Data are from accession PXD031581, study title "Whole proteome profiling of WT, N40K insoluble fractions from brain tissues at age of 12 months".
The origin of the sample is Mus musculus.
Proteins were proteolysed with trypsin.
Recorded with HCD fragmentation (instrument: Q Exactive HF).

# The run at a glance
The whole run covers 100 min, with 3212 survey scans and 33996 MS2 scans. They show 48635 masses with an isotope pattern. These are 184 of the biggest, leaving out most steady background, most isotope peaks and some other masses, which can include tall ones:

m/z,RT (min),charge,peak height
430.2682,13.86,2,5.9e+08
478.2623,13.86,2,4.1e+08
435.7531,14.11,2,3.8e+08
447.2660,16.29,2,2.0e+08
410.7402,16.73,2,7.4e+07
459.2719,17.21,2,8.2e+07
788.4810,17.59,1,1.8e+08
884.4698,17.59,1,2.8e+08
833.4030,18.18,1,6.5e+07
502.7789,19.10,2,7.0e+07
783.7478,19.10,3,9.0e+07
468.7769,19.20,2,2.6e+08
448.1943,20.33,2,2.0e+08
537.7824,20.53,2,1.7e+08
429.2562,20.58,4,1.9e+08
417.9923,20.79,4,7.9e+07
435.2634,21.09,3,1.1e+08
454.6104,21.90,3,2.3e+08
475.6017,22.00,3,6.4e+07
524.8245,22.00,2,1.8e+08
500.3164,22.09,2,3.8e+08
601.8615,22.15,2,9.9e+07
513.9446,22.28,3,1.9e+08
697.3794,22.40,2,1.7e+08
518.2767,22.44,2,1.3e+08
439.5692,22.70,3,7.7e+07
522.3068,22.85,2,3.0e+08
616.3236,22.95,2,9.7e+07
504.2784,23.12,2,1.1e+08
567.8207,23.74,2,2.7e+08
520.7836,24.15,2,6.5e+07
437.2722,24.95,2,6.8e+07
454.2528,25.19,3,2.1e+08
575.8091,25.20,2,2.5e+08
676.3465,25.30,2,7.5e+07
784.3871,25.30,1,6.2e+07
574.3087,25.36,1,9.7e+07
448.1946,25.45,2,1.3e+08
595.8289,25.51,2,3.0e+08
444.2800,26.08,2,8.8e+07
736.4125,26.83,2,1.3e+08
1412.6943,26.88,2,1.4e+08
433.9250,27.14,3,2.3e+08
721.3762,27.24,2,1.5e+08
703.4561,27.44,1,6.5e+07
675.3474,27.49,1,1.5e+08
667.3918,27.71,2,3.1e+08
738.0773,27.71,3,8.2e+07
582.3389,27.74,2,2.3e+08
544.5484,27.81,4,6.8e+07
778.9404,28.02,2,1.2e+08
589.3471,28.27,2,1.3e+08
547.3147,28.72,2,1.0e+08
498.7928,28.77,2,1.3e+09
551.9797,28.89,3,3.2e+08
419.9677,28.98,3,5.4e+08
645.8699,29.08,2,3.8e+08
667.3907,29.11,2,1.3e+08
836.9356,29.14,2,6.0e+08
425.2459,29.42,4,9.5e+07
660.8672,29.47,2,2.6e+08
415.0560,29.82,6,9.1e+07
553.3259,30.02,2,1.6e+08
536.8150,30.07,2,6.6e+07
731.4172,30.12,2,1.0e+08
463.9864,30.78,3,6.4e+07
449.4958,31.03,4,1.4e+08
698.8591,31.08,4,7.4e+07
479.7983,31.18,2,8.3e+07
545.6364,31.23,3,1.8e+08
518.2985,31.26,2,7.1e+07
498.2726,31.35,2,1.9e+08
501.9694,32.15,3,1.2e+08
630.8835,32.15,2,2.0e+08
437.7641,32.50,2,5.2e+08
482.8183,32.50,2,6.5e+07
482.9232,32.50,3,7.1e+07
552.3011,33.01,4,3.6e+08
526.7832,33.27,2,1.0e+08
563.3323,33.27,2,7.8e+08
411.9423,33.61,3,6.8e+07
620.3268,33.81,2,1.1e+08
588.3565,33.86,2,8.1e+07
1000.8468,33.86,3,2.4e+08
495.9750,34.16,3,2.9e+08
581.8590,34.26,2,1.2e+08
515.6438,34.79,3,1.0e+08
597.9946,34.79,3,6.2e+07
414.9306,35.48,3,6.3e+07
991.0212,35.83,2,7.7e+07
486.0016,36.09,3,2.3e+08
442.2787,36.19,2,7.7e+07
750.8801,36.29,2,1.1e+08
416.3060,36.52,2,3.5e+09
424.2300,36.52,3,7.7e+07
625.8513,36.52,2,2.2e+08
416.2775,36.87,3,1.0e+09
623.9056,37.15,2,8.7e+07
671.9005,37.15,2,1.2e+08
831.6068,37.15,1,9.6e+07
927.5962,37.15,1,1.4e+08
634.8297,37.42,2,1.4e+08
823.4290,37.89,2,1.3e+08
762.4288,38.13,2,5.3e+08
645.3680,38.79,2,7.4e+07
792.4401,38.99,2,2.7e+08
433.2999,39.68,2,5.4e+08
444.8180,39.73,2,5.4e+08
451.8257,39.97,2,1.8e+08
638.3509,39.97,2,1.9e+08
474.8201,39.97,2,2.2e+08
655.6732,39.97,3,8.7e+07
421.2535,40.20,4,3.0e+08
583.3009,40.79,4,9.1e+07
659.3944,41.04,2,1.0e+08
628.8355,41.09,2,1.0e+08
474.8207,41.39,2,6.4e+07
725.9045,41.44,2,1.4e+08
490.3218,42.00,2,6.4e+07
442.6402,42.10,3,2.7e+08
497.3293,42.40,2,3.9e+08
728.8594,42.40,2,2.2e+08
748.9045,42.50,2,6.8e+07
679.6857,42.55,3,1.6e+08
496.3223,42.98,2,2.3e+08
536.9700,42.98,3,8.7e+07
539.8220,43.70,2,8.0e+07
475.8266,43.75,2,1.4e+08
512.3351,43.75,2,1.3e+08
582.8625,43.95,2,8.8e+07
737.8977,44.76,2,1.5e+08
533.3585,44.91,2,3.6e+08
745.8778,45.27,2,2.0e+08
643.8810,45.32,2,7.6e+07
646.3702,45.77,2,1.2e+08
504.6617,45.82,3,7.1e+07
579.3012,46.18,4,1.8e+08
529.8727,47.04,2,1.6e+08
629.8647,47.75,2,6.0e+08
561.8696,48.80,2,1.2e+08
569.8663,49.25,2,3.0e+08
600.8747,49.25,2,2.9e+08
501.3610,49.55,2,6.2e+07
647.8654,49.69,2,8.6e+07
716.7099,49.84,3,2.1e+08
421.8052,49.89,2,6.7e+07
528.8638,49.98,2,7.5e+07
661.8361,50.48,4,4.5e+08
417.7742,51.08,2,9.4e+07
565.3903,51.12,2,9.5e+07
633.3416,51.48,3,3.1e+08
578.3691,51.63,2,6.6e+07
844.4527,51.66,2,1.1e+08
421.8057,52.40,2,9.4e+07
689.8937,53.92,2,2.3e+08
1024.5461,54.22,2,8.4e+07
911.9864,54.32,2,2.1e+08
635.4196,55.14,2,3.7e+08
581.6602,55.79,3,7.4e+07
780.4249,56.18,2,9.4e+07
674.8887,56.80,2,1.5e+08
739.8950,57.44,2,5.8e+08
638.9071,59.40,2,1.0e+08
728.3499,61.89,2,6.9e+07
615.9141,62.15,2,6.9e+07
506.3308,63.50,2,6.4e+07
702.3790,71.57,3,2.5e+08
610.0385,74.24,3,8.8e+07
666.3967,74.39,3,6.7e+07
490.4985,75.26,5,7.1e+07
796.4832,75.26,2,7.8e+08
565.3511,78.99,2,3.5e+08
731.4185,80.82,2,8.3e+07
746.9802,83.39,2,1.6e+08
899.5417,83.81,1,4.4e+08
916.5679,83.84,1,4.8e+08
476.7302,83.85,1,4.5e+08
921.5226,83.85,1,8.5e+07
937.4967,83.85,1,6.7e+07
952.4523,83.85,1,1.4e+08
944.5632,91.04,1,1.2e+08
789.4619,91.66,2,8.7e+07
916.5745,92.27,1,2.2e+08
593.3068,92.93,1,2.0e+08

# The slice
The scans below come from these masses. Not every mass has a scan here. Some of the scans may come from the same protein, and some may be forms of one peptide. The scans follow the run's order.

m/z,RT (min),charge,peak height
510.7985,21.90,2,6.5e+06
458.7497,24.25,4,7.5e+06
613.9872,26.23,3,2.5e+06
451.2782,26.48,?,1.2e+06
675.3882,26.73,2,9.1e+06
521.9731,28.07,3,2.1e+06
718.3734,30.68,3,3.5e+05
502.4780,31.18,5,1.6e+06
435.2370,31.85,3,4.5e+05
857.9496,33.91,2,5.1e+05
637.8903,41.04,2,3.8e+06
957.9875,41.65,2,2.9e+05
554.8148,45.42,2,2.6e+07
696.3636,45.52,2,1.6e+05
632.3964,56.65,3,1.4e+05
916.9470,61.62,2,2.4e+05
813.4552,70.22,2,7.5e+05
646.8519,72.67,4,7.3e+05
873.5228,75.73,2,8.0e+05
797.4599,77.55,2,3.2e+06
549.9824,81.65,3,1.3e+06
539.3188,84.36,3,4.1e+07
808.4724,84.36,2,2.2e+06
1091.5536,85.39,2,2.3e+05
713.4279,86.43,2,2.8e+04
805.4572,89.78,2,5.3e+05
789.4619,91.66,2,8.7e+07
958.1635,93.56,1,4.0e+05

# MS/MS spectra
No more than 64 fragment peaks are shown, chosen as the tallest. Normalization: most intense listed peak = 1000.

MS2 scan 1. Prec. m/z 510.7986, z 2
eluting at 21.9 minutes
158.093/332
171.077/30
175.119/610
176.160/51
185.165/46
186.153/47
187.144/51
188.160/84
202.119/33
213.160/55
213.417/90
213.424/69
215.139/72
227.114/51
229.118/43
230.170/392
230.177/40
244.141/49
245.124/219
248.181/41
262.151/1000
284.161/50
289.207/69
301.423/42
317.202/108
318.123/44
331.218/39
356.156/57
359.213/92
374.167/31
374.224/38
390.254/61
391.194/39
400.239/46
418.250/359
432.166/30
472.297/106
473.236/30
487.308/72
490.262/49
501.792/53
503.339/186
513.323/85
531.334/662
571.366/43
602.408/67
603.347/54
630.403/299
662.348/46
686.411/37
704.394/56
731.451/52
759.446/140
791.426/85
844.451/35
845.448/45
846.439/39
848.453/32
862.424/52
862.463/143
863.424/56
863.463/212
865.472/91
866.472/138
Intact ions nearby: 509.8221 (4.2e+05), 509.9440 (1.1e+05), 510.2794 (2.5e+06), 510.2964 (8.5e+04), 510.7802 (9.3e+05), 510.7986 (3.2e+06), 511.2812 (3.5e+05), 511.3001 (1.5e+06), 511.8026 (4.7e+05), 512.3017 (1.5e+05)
Possible sequences: {"[+229.1629]-STLVESR": "99%"}
Interpreted peaks: 175.119 is y(1), 262.151 is y(2), 391.194 is y(3), 490.262 is y(4), 603.347 is y(5), 704.394 is y(6), 317.202 is b(1), 418.250 is b(2), 531.334 is b(3), 630.403 is b(4), 759.446 is b(5), 158.093 is y(1)-NH3, 244.141 is y(2)-H2O, 245.124 is y(2)-NH3, 374.167 is y(3)-NH3, 473.236 is y(4)-NH3, 400.239 is b(2)-H2O, 513.323 is b(3)-H2O, 289.207 is a(1), 390.254 is a(2), 503.339 is a(3), 602.408 is a(4), 731.451 is a(5), 501.792 is p-H2O^2, 185.165 is int LV-CO, 187.144 is int TL-CO, 213.160 is int LV, 215.139 is int TL, 229.118 is int VE, 230.170 is whole tag

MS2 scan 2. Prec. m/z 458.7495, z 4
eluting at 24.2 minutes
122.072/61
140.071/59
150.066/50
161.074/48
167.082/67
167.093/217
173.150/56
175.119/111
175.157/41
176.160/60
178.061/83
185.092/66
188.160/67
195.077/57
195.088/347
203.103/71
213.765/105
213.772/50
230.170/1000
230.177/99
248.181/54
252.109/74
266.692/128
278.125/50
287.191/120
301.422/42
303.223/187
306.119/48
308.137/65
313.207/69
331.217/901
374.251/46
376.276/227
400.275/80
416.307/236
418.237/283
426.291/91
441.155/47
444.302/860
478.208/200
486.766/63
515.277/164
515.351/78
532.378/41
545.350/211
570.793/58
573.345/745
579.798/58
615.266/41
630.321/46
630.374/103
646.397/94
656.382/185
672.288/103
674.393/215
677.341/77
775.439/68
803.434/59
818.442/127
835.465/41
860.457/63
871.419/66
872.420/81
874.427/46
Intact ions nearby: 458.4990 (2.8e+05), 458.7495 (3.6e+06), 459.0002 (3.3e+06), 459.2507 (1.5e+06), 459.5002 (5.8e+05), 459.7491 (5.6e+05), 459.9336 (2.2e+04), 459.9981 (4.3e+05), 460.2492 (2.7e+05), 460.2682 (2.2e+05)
Possible sequences: {"[+229.1629]-TLETEGHGMDRK[+229.1629]": "99%"}
Interpreted peaks: 376.276 is y(1), 532.378 is y(2), 266.692 is y(2)^2, 835.465 is y(5), 418.237 is y(5)^2, 486.766 is y(6)^2, 515.277 is y(7)^2, 579.798 is y(8)^2, 630.321 is y(9)^2, 331.217 is b(1), 444.302 is b(2), 573.345 is b(3), 674.393 is b(4), 803.434 is b(5), 860.457 is b(6), 515.351 is y(2)-NH3, 630.374 is y(3)-NH3, 818.442 is y(5)-NH3, 570.793 is y(8)-H2O^2, 426.291 is b(2)-H2O, 656.382 is b(4)-H2O, 303.223 is a(1), 416.307 is a(2), 545.350 is a(3), 646.397 is a(4), 775.439 is a(5), 167.093 is int GH-CO, 195.088 is int GH, 252.109 is int GHG, 441.155 is int HGMD, 230.170 is whole tag

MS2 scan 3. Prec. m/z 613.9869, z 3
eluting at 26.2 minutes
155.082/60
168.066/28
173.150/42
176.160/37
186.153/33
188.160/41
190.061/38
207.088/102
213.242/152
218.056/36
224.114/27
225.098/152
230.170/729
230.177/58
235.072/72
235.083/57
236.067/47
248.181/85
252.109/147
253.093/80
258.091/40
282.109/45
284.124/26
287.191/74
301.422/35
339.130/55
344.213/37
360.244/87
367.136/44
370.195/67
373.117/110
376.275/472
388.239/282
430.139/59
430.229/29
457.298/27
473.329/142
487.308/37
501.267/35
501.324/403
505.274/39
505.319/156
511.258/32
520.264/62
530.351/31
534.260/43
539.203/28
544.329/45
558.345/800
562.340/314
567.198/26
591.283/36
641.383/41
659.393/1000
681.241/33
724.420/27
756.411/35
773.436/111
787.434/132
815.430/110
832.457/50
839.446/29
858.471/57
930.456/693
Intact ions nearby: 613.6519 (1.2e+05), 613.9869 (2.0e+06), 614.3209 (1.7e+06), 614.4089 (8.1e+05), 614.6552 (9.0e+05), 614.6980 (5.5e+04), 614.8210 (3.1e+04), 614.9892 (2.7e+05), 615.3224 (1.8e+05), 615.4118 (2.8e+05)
Possible sequences: {"[+229.1629]-GTLGPC[+57.0215]DHNPGEK[+229.1629]": "99%"}
Interpreted peaks: 376.275 is y(1), 505.319 is y(2), 562.340 is y(3), 659.393 is y(4), 773.436 is y(5), 287.191 is b(1), 388.239 is b(2), 501.324 is b(3), 558.345 is b(4), 815.430 is b(6), 930.456 is b(7), 534.260 is b(8)^2, 591.283 is b(9)^2, 487.308 is y(2)-H2O, 544.329 is y(3)-H2O, 641.383 is y(4)-H2O, 756.411 is y(5)-NH3, 360.244 is a(2), 473.329 is a(3), 530.351 is a(4), 787.434 is a(6), 155.082 is int GP, 224.114 is int HN-CO, 225.098 is int DH-CO, 252.109 is int HN, 253.093 is int DH, 258.091 is int PC[+57.0215], 284.124 is int PGE, 367.136 is int DHN, 373.117 is int PC[+57.0215]D, 430.139 is int GPC[+57.0215]D, 230.170 is whole tag

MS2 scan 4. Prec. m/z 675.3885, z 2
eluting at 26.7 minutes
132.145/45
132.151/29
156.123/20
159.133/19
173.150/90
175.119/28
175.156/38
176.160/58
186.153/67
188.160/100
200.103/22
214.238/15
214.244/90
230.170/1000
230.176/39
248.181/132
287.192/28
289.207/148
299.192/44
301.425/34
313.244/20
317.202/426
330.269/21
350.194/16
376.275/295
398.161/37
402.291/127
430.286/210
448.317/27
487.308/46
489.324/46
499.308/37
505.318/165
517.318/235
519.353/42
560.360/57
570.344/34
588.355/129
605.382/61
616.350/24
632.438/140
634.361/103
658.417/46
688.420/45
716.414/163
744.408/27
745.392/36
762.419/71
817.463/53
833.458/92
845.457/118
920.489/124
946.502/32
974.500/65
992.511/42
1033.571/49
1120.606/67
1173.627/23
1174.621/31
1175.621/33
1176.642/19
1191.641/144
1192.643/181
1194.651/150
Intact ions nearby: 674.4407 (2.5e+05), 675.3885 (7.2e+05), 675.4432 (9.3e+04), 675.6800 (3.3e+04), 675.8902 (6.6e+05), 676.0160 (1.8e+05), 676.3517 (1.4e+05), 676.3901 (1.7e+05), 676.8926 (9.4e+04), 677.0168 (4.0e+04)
Possible sequences: {"[+229.1629]-SLSAQEEK[+229.1629]": "99%"}
Interpreted peaks: 376.275 is y(1), 505.318 is y(2), 634.361 is y(3), 762.419 is y(4), 833.458 is y(5), 920.489 is y(6), 1033.571 is y(7), 317.202 is b(1), 430.286 is b(2), 517.318 is b(3), 588.355 is b(4), 716.414 is b(5), 845.457 is b(6), 974.500 is b(7), 487.308 is y(2)-H2O, 616.350 is y(3)-H2O, 744.408 is y(4)-H2O, 745.392 is y(4)-NH3, 499.308 is b(3)-H2O, 570.344 is b(4)-H2O, 289.207 is a(1), 402.291 is a(2), 489.324 is a(3), 560.360 is a(4), 688.420 is a(5), 817.463 is a(6), 946.502 is a(7), 200.103 is int AQ, 230.170 is whole tag

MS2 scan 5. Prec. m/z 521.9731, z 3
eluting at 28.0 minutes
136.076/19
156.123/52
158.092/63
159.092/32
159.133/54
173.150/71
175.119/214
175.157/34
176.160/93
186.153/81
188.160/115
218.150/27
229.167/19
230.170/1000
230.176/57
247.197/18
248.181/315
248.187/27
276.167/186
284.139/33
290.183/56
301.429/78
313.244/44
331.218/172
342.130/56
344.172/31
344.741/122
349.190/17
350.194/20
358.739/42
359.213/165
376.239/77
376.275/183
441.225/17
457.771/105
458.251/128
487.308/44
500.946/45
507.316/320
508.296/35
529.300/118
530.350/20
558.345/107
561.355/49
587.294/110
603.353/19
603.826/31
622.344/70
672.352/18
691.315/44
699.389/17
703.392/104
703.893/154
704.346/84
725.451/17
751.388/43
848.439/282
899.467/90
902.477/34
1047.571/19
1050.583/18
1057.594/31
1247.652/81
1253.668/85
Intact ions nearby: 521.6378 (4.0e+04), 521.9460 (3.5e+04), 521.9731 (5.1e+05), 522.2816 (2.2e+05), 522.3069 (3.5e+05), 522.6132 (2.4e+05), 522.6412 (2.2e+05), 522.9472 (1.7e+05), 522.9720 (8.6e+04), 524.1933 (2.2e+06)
Possible sequences: {"[+229.1629]-EK[+229.1629]PEDMK[+229.1629]": "99%"}
Interpreted peaks: 376.275 is y(1), 507.316 is y(2), 622.344 is y(3), 751.388 is y(4), 848.439 is y(5), 603.353 is y(6)^2, 359.213 is b(1), 358.739 is b(2)^2, 1057.594 is b(5), 529.300 is b(5)^2, 331.218 is a(1), 342.130 is int PED, 699.389 is int K[+229.1629]PED, 230.170 is whole tag

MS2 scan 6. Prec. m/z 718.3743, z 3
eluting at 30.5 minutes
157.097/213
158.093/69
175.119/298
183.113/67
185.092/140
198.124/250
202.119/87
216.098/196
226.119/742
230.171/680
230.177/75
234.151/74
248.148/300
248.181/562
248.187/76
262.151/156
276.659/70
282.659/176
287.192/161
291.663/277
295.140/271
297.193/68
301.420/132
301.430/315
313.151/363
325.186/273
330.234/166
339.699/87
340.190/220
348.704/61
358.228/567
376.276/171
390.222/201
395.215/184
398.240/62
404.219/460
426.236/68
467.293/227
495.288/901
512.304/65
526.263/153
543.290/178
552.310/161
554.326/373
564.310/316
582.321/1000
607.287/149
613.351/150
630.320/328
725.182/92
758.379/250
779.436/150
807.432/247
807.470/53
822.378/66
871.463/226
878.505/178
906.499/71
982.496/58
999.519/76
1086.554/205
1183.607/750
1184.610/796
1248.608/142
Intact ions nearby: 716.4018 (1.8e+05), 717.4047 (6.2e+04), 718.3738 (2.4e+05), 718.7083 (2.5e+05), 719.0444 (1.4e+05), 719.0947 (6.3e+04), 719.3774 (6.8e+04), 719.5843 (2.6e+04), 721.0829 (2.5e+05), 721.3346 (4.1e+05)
Possible sequences: {"[+229.1629]-GAHSPQVPSQLQSPM[+15.9949]TSR": "99%"}
Interpreted peaks: 175.119 is y(1), 262.151 is y(2), 607.287 is y(5), 822.378 is y(7), 287.192 is b(1), 358.228 is b(2), 495.288 is b(3), 248.148 is b(3)^2, 582.321 is b(4), 291.663 is b(4)^2, 340.190 is b(5)^2, 807.432 is b(6), 404.219 is b(6)^2, 906.499 is b(7), 158.093 is y(1)-NH3, 543.290 is y(5)-CH4SO, 295.140 is y(5)-H2O^2, 630.320 is y(6)-CH4SO, 758.379 is y(7)-CH4SO, 871.463 is y(8)-CH4SO, 999.519 is y(9)-CH4SO, 1086.554 is y(10)-CH4SO, 1183.607 is y(11)-CH4SO, 564.310 is b(4)-H2O, 282.659 is b(4)-H2O^2, 395.215 is b(6)-H2O^2, 330.234 is a(2), 467.293 is a(3), 554.326 is a(4), 779.436 is a(6), 878.505 is a(7), 157.097 is int SP-CO, 185.092 is int SP, 198.124 is int PQ-CO, 216.098 is int SQ, 226.119 is int PQ, 313.151 is int SPQ, 325.186 is int PQV, 426.236 is int PSQL, 230.171 is whole tag, 1184.610 is y(11)-CH4SO 13C

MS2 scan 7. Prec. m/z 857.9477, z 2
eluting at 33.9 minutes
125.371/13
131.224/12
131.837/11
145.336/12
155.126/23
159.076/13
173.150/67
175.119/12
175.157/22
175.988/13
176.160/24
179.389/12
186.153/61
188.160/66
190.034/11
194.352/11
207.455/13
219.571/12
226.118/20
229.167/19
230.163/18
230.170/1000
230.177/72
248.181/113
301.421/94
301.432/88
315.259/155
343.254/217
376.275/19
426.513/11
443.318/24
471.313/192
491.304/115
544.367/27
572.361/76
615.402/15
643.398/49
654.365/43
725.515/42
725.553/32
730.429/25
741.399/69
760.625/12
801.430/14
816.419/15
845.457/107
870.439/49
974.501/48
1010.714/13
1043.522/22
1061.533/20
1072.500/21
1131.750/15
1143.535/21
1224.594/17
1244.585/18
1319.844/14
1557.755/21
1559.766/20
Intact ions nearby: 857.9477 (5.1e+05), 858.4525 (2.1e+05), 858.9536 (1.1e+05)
Possible sequences: {"[+229.1629]-LQTASDESYK[+229.1629]D": "99%"}
Interpreted peaks: 491.304 is y(2), 654.365 is y(3), 741.399 is y(4), 870.439 is y(5), 1072.500 is y(7), 1143.535 is y(8), 1244.585 is y(9), 343.254 is b(1), 471.313 is b(2), 572.361 is b(3), 643.398 is b(4), 730.429 is b(5), 845.457 is b(6), 974.501 is b(7), 1061.533 is b(8), 1224.594 is b(9), 1043.522 is b(8)-H2O, 315.259 is a(1), 443.318 is a(2), 544.367 is a(3), 615.402 is a(4), 230.170 is whole tag

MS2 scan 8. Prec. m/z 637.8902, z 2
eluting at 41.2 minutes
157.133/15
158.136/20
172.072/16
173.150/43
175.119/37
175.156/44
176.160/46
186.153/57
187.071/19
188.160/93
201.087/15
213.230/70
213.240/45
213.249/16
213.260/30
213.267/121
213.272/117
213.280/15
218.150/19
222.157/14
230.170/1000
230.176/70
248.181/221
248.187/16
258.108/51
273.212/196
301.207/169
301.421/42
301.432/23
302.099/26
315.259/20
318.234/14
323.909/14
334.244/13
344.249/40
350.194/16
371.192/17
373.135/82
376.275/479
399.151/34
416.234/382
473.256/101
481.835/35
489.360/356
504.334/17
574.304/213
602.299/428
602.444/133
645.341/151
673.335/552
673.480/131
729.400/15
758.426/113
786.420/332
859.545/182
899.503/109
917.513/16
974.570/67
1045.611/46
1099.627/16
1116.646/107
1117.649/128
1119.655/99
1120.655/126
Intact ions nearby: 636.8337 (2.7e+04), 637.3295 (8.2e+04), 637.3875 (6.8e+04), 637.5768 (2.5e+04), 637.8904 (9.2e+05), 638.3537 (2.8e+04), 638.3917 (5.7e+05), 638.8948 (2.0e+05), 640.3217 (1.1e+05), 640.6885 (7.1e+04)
Possible sequences: {"[+229.1629]-ADGEAILK[+229.1629]": "99%"}
Interpreted peaks: 376.275 is y(1), 489.360 is y(2), 602.444 is y(3), 673.480 is y(4), 859.545 is y(6), 974.570 is y(7), 301.207 is b(1), 416.234 is b(2), 473.256 is b(3), 602.299 is b(4), 673.335 is b(5), 786.420 is b(6), 899.503 is b(7), 273.212 is a(1), 574.304 is a(4), 645.341 is a(5), 758.426 is a(6), 187.071 is int GE, 201.087 is int EA, 258.108 is int GEA, 302.099 is int DGE, 371.192 is int GEAI, 373.135 is int DGEA, 230.170 is whole tag

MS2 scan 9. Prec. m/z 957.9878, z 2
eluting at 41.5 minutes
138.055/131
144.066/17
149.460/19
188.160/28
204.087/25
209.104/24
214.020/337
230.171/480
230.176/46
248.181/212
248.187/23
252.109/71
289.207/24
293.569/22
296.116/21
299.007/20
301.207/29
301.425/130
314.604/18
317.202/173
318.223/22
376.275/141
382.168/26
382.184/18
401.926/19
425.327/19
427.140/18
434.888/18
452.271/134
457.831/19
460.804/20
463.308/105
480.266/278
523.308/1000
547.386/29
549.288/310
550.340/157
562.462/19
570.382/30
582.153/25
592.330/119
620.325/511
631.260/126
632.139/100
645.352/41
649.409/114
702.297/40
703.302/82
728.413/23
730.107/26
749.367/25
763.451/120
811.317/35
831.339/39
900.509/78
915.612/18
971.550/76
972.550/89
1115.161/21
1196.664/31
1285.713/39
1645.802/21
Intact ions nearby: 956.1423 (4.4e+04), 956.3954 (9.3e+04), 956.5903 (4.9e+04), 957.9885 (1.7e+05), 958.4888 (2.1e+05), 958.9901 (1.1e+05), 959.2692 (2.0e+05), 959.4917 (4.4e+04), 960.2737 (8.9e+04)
Possible sequences: {"[+229.1629]-SYC[+47.9847]AEIAHNVSSK[+229.1629]": "90%"}
Interpreted peaks: 376.275 is y(1), 463.308 is y(2), 550.340 is y(3), 649.409 is y(4), 763.451 is y(5), 900.509 is y(6), 971.550 is y(7), 317.202 is b(1), 480.266 is b(2), 631.260 is b(3), 702.297 is b(4), 831.339 is b(5), 289.207 is a(1), 452.271 is a(2), 230.171 is whole tag, 972.550 is y(7) 13C

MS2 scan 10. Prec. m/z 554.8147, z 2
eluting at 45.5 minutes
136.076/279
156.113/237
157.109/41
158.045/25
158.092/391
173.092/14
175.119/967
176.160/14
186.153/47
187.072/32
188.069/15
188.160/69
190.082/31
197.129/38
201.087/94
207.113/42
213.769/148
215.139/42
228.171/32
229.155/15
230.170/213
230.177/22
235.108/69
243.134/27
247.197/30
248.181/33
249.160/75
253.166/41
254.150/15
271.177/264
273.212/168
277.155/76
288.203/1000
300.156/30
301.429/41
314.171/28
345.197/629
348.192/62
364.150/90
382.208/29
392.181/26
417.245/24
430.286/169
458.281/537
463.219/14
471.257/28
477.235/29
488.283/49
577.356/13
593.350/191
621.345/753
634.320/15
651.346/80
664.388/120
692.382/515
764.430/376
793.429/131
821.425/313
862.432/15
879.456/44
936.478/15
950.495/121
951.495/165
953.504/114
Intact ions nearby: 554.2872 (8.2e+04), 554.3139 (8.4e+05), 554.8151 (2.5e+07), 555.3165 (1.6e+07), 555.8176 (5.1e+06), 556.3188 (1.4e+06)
Possible sequences: {"[+229.1629]-DLYAELR": "99%"}
Interpreted peaks: 175.119 is y(1), 288.203 is y(2), 417.245 is y(3), 488.283 is y(4), 651.346 is y(5), 764.430 is y(6), 345.197 is b(1), 458.281 is b(2), 621.345 is b(3), 692.382 is b(4), 821.425 is b(5), 157.109 is y(1)-H2O, 158.092 is y(1)-NH3, 271.177 is y(2)-NH3, 471.257 is y(4)-NH3, 634.320 is y(5)-NH3, 430.286 is a(2), 593.350 is a(3), 664.388 is a(4), 793.429 is a(5), 173.092 is int AE-CO, 201.087 is int AE, 207.113 is int YA-CO, 215.139 is int EL-CO, 235.108 is int YA, 243.134 is int EL, 249.160 is int LY-CO, 277.155 is int LY, 314.171 is int AEL, 348.192 is int LYA, 364.150 is int YAE, 477.235 is int LYAE, 136.076 is imm. Y, 230.170 is whole tag

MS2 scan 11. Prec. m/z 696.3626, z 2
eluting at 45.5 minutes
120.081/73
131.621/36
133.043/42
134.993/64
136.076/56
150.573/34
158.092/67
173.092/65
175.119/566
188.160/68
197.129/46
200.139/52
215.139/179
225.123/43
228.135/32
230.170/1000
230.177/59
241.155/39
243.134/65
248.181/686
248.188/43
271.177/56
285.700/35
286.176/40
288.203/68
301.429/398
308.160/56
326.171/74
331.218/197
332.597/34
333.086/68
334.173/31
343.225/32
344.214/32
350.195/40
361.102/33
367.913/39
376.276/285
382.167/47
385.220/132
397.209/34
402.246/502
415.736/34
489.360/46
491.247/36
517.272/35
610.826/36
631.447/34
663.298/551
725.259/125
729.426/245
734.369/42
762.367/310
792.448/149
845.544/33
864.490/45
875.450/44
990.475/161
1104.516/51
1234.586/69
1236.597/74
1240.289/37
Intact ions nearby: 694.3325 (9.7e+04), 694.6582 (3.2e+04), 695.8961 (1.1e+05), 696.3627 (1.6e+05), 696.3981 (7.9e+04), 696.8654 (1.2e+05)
Possible sequences: {"[+229.1629]-TC[+57.0215]GDVLDNLR": "99%"}
Interpreted peaks: 175.119 is y(1), 288.203 is y(2), 402.246 is y(3), 517.272 is y(4), 729.426 is y(6), 331.218 is b(1), 491.247 is b(2), 663.298 is b(4), 762.367 is b(5), 875.450 is b(6), 990.475 is b(7), 1104.516 is b(8), 158.092 is y(1)-NH3, 271.177 is y(2)-NH3, 385.220 is y(3)-NH3, 734.369 is a(5), 333.086 is int C[+57.0215]GD, 133.043 is imm. C(cam), 230.170 is whole tag

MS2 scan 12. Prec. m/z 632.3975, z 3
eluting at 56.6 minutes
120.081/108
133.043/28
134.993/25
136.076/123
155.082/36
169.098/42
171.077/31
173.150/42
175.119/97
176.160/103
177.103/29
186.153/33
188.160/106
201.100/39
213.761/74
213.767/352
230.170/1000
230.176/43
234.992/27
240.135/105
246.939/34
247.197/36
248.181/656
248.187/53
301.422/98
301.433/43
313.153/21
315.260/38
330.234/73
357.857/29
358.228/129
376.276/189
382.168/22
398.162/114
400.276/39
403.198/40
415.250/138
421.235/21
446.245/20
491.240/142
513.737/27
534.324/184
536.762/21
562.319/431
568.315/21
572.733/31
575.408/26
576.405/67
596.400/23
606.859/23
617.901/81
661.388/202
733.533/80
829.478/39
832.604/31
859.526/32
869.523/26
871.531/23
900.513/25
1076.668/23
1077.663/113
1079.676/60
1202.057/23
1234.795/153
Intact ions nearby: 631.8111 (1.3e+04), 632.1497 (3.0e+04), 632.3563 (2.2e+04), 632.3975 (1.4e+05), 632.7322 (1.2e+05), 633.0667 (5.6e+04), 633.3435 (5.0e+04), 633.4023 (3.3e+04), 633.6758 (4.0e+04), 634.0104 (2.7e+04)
Possible sequences: {"[+229.1629]-QGFVPAAYVK[+229.1629]K[+229.1629]": "99%"}
Interpreted peaks: 376.276 is y(1), 733.533 is y(2), 832.604 is y(3), 1234.795 is y(7), 617.901 is y(7)^2, 358.228 is b(1), 415.250 is b(2), 562.319 is b(3), 661.388 is b(4), 829.478 is b(6), 900.513 is b(7), 330.234 is a(1), 534.324 is a(3), 240.135 is int PAA, 403.198 is int PAAY, 859.526 is int PAAYVK[+229.1629], 120.081 is imm. F, 136.076 is imm. Y, 230.170 is whole tag

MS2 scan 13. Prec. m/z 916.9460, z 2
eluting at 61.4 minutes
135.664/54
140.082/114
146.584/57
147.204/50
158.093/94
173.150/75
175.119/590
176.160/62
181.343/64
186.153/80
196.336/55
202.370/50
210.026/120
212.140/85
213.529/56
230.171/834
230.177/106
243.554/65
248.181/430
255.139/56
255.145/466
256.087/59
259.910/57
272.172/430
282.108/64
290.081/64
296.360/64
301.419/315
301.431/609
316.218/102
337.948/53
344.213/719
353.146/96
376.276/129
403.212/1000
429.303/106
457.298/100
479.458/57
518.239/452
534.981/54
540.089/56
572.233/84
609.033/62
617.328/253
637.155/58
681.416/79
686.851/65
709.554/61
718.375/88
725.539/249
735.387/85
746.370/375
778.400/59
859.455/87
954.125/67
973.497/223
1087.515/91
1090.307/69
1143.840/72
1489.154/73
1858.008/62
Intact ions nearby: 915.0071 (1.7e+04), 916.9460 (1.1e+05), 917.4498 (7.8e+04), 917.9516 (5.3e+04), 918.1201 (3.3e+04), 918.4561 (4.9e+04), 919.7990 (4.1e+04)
Possible sequences: {"[+229.1629]-NLC[+57.0215]EININDDMPR": "99%"}
Interpreted peaks: 175.119 is y(1), 272.172 is y(2), 403.212 is y(3), 518.239 is y(4), 1087.515 is y(9), 344.213 is b(1), 457.298 is b(2), 617.328 is b(3), 746.370 is b(4), 859.455 is b(5), 973.497 is b(6), 158.093 is y(1)-NH3, 255.145 is y(2)-NH3, 316.218 is a(1), 429.303 is a(2), 718.375 is a(4), 290.081 is int C[+57.0215]E, 230.171 is whole tag

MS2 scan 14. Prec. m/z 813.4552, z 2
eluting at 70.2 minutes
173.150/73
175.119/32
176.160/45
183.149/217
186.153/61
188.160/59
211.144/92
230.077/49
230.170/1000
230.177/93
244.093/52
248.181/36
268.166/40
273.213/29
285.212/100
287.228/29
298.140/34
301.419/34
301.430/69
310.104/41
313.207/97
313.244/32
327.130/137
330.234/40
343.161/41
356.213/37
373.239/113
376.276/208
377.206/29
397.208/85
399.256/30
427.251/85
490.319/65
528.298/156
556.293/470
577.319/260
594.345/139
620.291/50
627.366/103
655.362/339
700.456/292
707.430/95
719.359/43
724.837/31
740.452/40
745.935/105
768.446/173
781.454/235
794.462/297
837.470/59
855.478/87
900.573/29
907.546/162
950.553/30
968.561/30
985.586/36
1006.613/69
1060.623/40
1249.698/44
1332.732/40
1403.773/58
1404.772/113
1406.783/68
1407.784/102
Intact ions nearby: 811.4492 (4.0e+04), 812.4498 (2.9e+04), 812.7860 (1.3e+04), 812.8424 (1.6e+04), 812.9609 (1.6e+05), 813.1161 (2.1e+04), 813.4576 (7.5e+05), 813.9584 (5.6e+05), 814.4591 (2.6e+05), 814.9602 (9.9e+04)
Possible sequences: {"[+229.1629]-M[+15.9949]NEVISLW[+31.9898]K[+229.1629]": "90%"}
Interpreted peaks: 376.276 is y(1), 594.345 is y(2), 707.430 is y(3), 794.462 is y(4), 907.546 is y(5), 1006.613 is y(6), 1249.698 is y(8), 377.206 is b(1), 620.291 is b(3), 719.359 is b(4), 577.319 is y(2)-NH3, 427.251 is b(2)-CH4SO, 556.293 is b(3)-CH4SO, 655.362 is b(4)-CH4SO, 768.446 is b(5)-CH4SO, 855.478 is b(6)-CH4SO, 968.561 is b(7)-CH4SO, 781.454 is p-CH4SO^2, 230.170 is whole tag

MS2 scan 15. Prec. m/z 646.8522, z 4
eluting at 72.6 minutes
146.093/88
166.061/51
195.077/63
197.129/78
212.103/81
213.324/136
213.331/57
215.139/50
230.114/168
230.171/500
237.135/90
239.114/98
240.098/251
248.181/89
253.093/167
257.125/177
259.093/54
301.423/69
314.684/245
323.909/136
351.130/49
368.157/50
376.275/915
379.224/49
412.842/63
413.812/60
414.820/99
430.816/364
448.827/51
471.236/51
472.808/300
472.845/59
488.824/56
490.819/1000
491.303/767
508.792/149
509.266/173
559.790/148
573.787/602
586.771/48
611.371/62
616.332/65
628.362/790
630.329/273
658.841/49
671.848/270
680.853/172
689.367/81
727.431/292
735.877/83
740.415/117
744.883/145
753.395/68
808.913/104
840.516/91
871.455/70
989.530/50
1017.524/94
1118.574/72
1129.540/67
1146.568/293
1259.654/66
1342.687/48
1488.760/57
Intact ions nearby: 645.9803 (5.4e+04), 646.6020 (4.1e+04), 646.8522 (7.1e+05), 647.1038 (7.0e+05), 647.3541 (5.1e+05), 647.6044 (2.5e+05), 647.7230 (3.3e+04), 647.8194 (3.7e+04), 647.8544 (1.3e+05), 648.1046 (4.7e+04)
Possible sequences: {"[+229.1629]-LREEMEEITQQQLVHDK[+229.1629]": "99%"}
Interpreted peaks: 376.275 is y(1), 491.303 is y(2), 628.362 is y(3), 314.684 is y(3)^2, 727.431 is y(4), 840.516 is y(5), 379.224 is b(4)^2, 1017.524 is b(6), 509.266 is b(6)^2, 1146.568 is b(7), 573.787 is b(7)^2, 1259.654 is b(8), 630.329 is b(8)^2, 680.853 is b(9)^2, 1488.760 is b(10), 744.883 is b(10)^2, 808.913 is b(11)^2, 611.371 is b(3)-NH3, 740.415 is b(4)-NH3, 871.455 is b(5)-NH3, 1129.540 is b(7)-NH3, 1342.687 is b(9)-H2O, 671.848 is b(9)-H2O^2, 735.877 is b(10)-H2O^2, 989.530 is a(6), 1118.574 is a(7), 197.129 is int IT-H2O, 212.103 is int TQ-H2O, 215.139 is int IT, 230.114 is int TQ, 237.135 is int VH, 253.093 is int HD, 257.125 is int QQ, 259.093 is int EE, 230.171 is whole tag

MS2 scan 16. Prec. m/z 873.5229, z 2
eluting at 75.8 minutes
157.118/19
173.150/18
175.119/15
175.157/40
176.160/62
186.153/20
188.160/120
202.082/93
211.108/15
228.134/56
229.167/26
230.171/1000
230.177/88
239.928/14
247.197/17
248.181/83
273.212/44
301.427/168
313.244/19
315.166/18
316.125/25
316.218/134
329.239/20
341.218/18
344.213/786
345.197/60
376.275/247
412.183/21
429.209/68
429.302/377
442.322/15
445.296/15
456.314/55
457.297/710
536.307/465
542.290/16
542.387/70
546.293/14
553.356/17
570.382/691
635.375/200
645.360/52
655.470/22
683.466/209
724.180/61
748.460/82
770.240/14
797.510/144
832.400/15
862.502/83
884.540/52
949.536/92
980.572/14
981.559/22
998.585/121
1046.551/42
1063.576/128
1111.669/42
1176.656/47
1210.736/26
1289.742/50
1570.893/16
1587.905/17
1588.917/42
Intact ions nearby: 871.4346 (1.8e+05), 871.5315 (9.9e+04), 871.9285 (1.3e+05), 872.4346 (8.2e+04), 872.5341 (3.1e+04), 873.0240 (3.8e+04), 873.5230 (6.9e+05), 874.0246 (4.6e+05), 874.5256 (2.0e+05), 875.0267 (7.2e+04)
Possible sequences: {"[+229.1629]-NILINSNLVC[+57.0215]K[+229.1629]": "99%"}
Interpreted peaks: 376.275 is y(1), 536.307 is y(2), 635.375 is y(3), 748.460 is y(4), 862.502 is y(5), 949.536 is y(6), 1063.576 is y(7), 1176.656 is y(8), 1289.742 is y(9), 344.213 is b(1), 457.297 is b(2), 570.382 is b(3), 683.466 is b(4), 797.510 is b(5), 884.540 is b(6), 998.585 is b(7), 1111.669 is b(8), 1210.736 is b(9), 1046.551 is y(7)-NH3, 553.356 is b(3)-NH3, 980.572 is b(7)-H2O, 981.559 is b(7)-NH3, 316.218 is a(1), 429.302 is a(2), 542.387 is a(3), 655.470 is a(4), 202.082 is int NS, 228.134 is int IN, 315.166 is int INS, 316.125 is int NSN, 341.218 is int LIN, 429.209 is int INSN, 230.171 is whole tag

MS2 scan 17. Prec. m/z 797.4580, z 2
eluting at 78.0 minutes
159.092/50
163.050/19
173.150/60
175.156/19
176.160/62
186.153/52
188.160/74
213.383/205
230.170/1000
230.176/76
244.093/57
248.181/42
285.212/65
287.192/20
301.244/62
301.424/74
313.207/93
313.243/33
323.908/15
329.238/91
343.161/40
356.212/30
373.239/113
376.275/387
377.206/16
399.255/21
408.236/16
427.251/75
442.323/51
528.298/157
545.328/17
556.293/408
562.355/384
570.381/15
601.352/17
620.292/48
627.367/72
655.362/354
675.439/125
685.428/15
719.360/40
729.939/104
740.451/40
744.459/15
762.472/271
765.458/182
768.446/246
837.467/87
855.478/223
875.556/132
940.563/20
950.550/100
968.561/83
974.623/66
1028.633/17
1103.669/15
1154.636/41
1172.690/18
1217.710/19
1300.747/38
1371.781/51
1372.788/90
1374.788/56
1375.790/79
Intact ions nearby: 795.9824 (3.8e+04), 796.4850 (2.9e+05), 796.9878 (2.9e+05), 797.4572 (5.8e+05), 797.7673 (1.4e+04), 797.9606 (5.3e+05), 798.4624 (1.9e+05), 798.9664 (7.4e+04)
Compared with scan 14, this peptide measures about 31.99 Da lighter. Shared peaks include that scan's b(1), b(3), b(4) and y(1). Shifted by that mass: scan 14's y(2) to 562.355, y(3) to 675.439, y(4) to 762.472, y(5) to 875.556, y(6) to 974.623.
Possible sequences: {"[+229.1629]-M[+15.9949]NEVISLWK[+229.1629]": "99%"}
Interpreted peaks: 376.275 is y(1), 562.355 is y(2), 675.439 is y(3), 762.472 is y(4), 875.556 is y(5), 974.623 is y(6), 1103.669 is y(7), 1217.710 is y(8), 377.206 is b(1), 620.292 is b(3), 719.360 is b(4), 545.328 is y(2)-NH3, 744.459 is y(4)-H2O, 427.251 is b(2)-CH4SO, 556.293 is b(3)-CH4SO, 655.362 is b(4)-CH4SO, 768.446 is b(5)-CH4SO, 855.478 is b(6)-CH4SO, 968.561 is b(7)-CH4SO, 1154.636 is b(8)-CH4SO, 765.458 is p-CH4SO^2, 343.161 is int NEV, 159.092 is imm. W, 230.170 is whole tag

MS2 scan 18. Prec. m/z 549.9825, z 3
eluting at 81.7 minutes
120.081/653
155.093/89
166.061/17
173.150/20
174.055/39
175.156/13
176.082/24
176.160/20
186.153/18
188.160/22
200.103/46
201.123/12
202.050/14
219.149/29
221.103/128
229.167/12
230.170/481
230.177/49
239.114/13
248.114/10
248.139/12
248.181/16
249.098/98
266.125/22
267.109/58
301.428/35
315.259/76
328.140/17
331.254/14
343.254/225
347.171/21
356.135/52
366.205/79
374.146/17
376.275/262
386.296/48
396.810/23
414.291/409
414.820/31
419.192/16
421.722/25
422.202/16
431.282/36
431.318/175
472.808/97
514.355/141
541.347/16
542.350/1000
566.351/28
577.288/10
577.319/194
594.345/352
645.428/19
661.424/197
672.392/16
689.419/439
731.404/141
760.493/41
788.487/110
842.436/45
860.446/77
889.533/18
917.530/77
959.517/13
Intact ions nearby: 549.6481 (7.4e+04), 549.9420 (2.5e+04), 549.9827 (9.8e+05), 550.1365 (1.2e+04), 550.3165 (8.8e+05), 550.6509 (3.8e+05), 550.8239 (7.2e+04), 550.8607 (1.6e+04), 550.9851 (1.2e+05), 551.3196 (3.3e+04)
Possible sequences: {"[+229.1629]-LAQFVEHW[+31.9898]K[+229.1629]": "90%"}
Interpreted peaks: 376.275 is y(1), 594.345 is y(2), 731.404 is y(3), 366.205 is y(3)^2, 860.446 is y(4), 959.517 is y(5), 343.254 is b(1), 414.291 is b(2), 542.350 is b(3), 689.419 is b(4), 788.487 is b(5), 917.530 is b(6), 577.319 is y(2)-NH3, 842.436 is y(4)-H2O, 421.722 is y(4)-H2O^2, 672.392 is b(4)-NH3, 315.259 is a(1), 386.296 is a(2), 514.355 is a(3), 661.424 is a(4), 760.493 is a(5), 889.533 is a(6), 200.103 is int AQ, 239.114 is int EH-CO, 249.098 is int EH-H2O, 267.109 is int EH, 328.140 is int HW[+31.9898]-CO, 347.171 is int AQF, 356.135 is int HW[+31.9898], 120.081 is imm. F, 230.170 is whole tag

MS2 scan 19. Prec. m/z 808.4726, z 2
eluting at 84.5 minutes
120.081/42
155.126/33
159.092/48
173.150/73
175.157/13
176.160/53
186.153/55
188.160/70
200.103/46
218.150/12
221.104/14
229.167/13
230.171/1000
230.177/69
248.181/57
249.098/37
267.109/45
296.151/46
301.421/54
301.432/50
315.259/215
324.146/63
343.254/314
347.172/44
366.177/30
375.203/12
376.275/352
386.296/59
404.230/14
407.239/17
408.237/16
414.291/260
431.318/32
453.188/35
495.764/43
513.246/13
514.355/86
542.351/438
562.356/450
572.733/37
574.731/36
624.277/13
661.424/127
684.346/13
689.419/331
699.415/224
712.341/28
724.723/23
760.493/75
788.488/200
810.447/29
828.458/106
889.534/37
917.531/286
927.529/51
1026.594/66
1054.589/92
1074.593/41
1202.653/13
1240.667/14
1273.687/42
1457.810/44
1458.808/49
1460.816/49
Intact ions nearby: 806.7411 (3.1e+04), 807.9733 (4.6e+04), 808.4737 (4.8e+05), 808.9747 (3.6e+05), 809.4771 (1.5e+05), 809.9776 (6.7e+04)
Relative to scan 18, this peptide measures about 32.00 Da lighter. The peaks in common include scan 18's b(1), b(2), b(3), b(4), b(5), b(6) and y(1). Shifted by that mass: scan 18's y(2) to 562.356, y(3) to 699.415, y(4) to 828.458, y(5) to 927.529.
Possible sequences: {"[+229.1629]-LAQFVEHWK[+229.1629]": "99%"}
Interpreted peaks: 376.275 is y(1), 562.356 is y(2), 699.415 is y(3), 828.458 is y(4), 927.529 is y(5), 1074.593 is y(6), 1202.653 is y(7), 1273.687 is y(8), 343.254 is b(1), 414.291 is b(2), 542.351 is b(3), 689.419 is b(4), 788.488 is b(5), 917.531 is b(6), 1054.589 is b(7), 1240.667 is b(8), 810.447 is y(4)-H2O, 315.259 is a(1), 386.296 is a(2), 514.355 is a(3), 661.424 is a(4), 760.493 is a(5), 889.534 is a(6), 1026.594 is a(7), 200.103 is int AQ, 249.098 is int EH-H2O, 267.109 is int EH, 296.151 is int HW-CO, 324.146 is int HW, 347.172 is int AQF, 366.177 is int VEH, 375.203 is int QFV, 453.188 is int EHW, 513.246 is int FVEH, 120.081 is imm. F, 159.092 is imm. W, 230.171 is whole tag

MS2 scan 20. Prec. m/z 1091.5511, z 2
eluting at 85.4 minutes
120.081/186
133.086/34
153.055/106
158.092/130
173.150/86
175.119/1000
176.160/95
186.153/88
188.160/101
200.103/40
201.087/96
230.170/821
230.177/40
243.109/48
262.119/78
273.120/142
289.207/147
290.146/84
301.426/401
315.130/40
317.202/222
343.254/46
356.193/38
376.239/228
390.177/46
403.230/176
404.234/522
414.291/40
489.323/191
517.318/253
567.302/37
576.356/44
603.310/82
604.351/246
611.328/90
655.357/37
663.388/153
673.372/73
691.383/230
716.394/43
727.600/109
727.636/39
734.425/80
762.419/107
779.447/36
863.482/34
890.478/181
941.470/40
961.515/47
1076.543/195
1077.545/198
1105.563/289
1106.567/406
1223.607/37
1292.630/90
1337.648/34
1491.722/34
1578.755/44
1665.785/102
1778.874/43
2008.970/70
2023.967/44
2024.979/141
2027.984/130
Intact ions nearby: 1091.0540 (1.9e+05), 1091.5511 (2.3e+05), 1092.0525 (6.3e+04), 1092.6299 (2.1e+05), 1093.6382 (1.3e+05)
Possible sequences: {"[+229.1629]-SSLSSAQADFNQ[+0.9840]LAELDR": "85%", "[+229.1629]-SSLSSAQADFNQLAELDR with an M+1 precursor": "5%"}
The extra dalton could be deamidation or an isotope peak.
Interpreted peaks (best match): 175.119 is y(1), 290.146 is y(2), 403.230 is y(3), 603.310 is y(5), 716.394 is y(6), 1665.785 is y(15), 317.202 is b(1), 404.234 is b(2), 517.318 is b(3), 604.351 is b(4), 691.383 is b(5), 762.419 is b(6), 890.478 is b(7), 961.515 is b(8), 1076.543 is b(9), 1223.607 is b(10), 1337.648 is b(11), 158.092 is y(1)-NH3, 273.120 is y(2)-NH3, 941.470 is y(8)-H2O, 673.372 is b(5)-H2O, 289.207 is a(1), 376.239 is a(2), 489.323 is a(3), 576.356 is a(4), 663.388 is a(5), 734.425 is a(6), 200.103 is int AQ, 201.087 is int AE, 262.119 is int FN, 315.130 is int QAD, 120.081 is imm. F, 230.170 is whole tag, 1077.545 is b(9) 13C

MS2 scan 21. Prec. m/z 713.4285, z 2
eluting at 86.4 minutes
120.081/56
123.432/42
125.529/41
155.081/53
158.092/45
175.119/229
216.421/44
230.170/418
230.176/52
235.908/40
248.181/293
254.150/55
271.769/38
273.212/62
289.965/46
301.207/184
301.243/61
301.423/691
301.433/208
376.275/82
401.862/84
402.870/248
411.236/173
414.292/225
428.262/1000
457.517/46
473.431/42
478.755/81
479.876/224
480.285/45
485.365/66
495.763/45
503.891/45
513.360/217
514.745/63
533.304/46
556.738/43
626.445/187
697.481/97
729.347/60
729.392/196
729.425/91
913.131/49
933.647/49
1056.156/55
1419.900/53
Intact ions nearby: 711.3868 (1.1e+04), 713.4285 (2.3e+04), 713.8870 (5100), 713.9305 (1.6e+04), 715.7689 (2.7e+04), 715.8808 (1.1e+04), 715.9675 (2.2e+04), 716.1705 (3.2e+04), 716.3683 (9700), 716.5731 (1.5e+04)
Possible sequences: {"[+229.1629]-ALVLAWDPGVR": "99%"}
Interpreted peaks: 175.119 is y(1), 428.262 is y(4), 301.207 is b(1), 414.292 is b(2), 513.360 is b(3), 626.445 is b(4), 697.481 is b(5), 158.092 is y(1)-NH3, 411.236 is y(4)-NH3, 273.212 is a(1), 485.365 is a(3), 254.150 is int PGV, 230.170 is whole tag

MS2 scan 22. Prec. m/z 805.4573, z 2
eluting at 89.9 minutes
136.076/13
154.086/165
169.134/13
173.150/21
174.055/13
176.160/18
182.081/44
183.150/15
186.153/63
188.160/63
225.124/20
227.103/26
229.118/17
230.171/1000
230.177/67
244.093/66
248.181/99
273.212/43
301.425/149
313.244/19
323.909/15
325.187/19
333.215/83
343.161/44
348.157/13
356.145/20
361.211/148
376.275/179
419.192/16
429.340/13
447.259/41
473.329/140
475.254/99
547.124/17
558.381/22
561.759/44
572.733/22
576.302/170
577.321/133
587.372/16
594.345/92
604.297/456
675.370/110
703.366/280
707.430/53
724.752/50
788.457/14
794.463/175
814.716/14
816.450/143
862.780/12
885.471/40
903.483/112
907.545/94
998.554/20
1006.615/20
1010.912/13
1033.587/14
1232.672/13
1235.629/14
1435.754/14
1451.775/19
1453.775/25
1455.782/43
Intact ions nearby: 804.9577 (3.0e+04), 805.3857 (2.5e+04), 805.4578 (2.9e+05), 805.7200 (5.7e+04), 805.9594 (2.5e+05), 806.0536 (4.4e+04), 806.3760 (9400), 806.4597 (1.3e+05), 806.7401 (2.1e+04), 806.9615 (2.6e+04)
Against scan 14, the neutral mass is about 16.00 Da lighter. Shared peaks include that scan's y(1), y(2), y(3), y(4), y(5) and y(6). Moved by the same mass: that scan's b(1) to 361.211, b(3) to 604.297, b(4) to 703.366.
Possible sequences: {"[+229.1629]-MNEVISLW[+31.9898]K[+229.1629]": "90%"}
Interpreted peaks: 376.275 is y(1), 594.345 is y(2), 707.430 is y(3), 794.463 is y(4), 907.545 is y(5), 1006.615 is y(6), 361.211 is b(1), 475.254 is b(2), 604.297 is b(3), 703.366 is b(4), 816.450 is b(5), 903.483 is b(6), 577.321 is y(2)-NH3, 1232.672 is y(8)-NH3, 885.471 is b(6)-H2O, 998.554 is b(7)-H2O, 333.215 is a(1), 447.259 is a(2), 576.302 is a(3), 675.370 is a(4), 788.457 is a(5), 229.118 is int EV, 244.093 is int NE, 343.161 is int NEV, 419.192 is int SLW[+31.9898], 230.171 is whole tag

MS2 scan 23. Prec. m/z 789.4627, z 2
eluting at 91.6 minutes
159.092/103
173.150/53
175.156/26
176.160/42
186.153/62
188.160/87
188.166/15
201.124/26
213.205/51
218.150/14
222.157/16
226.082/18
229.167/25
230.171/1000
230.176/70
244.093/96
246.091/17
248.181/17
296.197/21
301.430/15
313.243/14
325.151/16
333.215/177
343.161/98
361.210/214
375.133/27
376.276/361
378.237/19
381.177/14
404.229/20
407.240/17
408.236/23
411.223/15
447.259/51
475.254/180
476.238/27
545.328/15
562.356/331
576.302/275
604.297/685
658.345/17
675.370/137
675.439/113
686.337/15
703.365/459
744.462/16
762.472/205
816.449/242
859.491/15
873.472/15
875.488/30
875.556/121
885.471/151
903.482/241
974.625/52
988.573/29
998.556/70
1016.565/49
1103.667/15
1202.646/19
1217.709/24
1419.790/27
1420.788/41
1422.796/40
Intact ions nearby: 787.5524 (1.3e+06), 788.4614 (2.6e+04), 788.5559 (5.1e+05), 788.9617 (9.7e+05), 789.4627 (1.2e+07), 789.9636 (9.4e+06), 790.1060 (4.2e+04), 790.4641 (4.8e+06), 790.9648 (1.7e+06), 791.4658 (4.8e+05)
Against scan 17, this peptide measures about 15.99 Da lighter. Recurring here: scan 17's y(1), y(2), y(3), y(4), y(5), y(6), y(7) and y(8). Shifted by that mass: that scan's b(1) to 361.210, b(3) to 604.297, b(4) to 703.365.
Possible sequences: {"[+229.1629]-MNEVISLWK[+229.1629]": "99%"}
Interpreted peaks: 376.276 is y(1), 562.356 is y(2), 675.439 is y(3), 762.472 is y(4), 875.556 is y(5), 974.625 is y(6), 1103.667 is y(7), 1217.709 is y(8), 361.210 is b(1), 475.254 is b(2), 604.297 is b(3), 703.365 is b(4), 816.449 is b(5), 903.482 is b(6), 1016.565 is b(7), 1202.646 is b(8), 545.328 is y(2)-NH3, 744.462 is y(4)-H2O, 686.337 is b(4)-NH3, 885.471 is b(6)-H2O, 998.556 is b(7)-H2O, 333.215 is a(1), 447.259 is a(2), 576.302 is a(3), 675.370 is a(4), 875.488 is a(6), 988.573 is a(7), 201.124 is int IS, 226.082 is int NE-H2O, 244.093 is int NE, 325.151 is int NEV-H2O, 343.161 is int NEV, 159.092 is imm. W, 230.171 is whole tag

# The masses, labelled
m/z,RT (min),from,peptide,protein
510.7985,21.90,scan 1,[+229.1629]-STLVESR,Mtor
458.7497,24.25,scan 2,[+229.1629]-TLETEGHGMDRK[+229.1629],Sipa1l1
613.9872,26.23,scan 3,[+229.1629]-GTLGPC[+57.0215]DHNPGEK[+229.1629],Camsap2
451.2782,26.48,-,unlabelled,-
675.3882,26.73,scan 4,[+229.1629]-SLSAQEEK[+229.1629],Sptan1
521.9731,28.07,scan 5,[+229.1629]-EK[+229.1629]PEDMK[+229.1629],Sipa1l1
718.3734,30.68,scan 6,[+229.1629]-GAHSPQVPSQLQSPM[+15.9949]TSR,Sipa1l1
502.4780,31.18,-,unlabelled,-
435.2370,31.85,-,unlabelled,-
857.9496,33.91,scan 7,[+229.1629]-LQTASDESYK[+229.1629]D,Sptan1
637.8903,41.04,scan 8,[+229.1629]-ADGEAILK[+229.1629],Sms
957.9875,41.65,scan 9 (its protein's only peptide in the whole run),[+229.1629]-SYC[+47.9847]AEIAHNVSSK[+229.1629],Rpl32 (rests on one peptide)
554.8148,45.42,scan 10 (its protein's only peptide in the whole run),[+229.1629]-DLYAELR,Gpc1 (rests on one peptide)
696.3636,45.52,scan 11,[+229.1629]-TC[+57.0215]GDVLDNLR,Sms
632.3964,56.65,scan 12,[+229.1629]-QGFVPAAYVK[+229.1629]K[+229.1629],Sptan1
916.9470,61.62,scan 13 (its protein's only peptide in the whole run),[+229.1629]-NLC[+57.0215]EININDDMPR,Wdr91 (rests on one peptide)
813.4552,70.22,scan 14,[+229.1629]-M[+15.9949]NEVISLW[+31.9898]K[+229.1629],Sptan1
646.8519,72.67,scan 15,[+229.1629]-LREEMEEITQQQLVHDK[+229.1629],Mtor
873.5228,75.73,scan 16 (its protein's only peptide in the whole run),[+229.1629]-NILINSNLVC[+57.0215]K[+229.1629],Epha5 (or a close relative) (rests on one peptide)
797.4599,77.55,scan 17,[+229.1629]-M[+15.9949]NEVISLWK[+229.1629],Sptan1
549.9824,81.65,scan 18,[+229.1629]-LAQFVEHW[+31.9898]K[+229.1629],Sptan1
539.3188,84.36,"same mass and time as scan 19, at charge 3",[+229.1629]-LAQFVEHWK[+229.1629],Sptan1
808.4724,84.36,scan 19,[+229.1629]-LAQFVEHWK[+229.1629],Sptan1
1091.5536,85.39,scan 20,[+229.1629]-SSLSSAQADFNQ[+0.9840]LAELDR,Sptan1
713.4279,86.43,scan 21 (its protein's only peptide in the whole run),[+229.1629]-ALVLAWDPGVR,Syde1 (rests on one peptide)
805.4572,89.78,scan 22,[+229.1629]-MNEVISLW[+31.9898]K[+229.1629],Sptan1
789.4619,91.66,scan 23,[+229.1629]-MNEVISLWK[+229.1629],Sptan1
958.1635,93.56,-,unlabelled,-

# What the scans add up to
- Scans 1 and 15: 2 peptides of Serine/threonine-protein kinase mTOR (Mtor, Q9JLN9). These scans cover residues 282-298 and 354-360 of its 2549 residues.
- Scans 2, 5 and 6: 3 peptides of Signal-induced proliferation-associated 1-like protein 1 (Sipa1l1, Q8C0T5). These scans cover residues 521-527, 1075-1092 and 1355-1366 of its 1782 residues.
- Scans 4, 7, 12, 14, 17, 18, 19, 20, 22 and 23: 6 peptides of Spectrin alpha chain, non-erythrocytic 1 (Sptan1, P16546). These scans cover residues 515-522, 653-661, 1013-1023, 1571-1581, 1845-1853 and 2138-2155 of its 2472 residues.
- Scans 8 and 11: 2 peptides of Spermine synthase (Sms, P97355). These scans cover residues 17-24 and 236-245 of its 366 residues.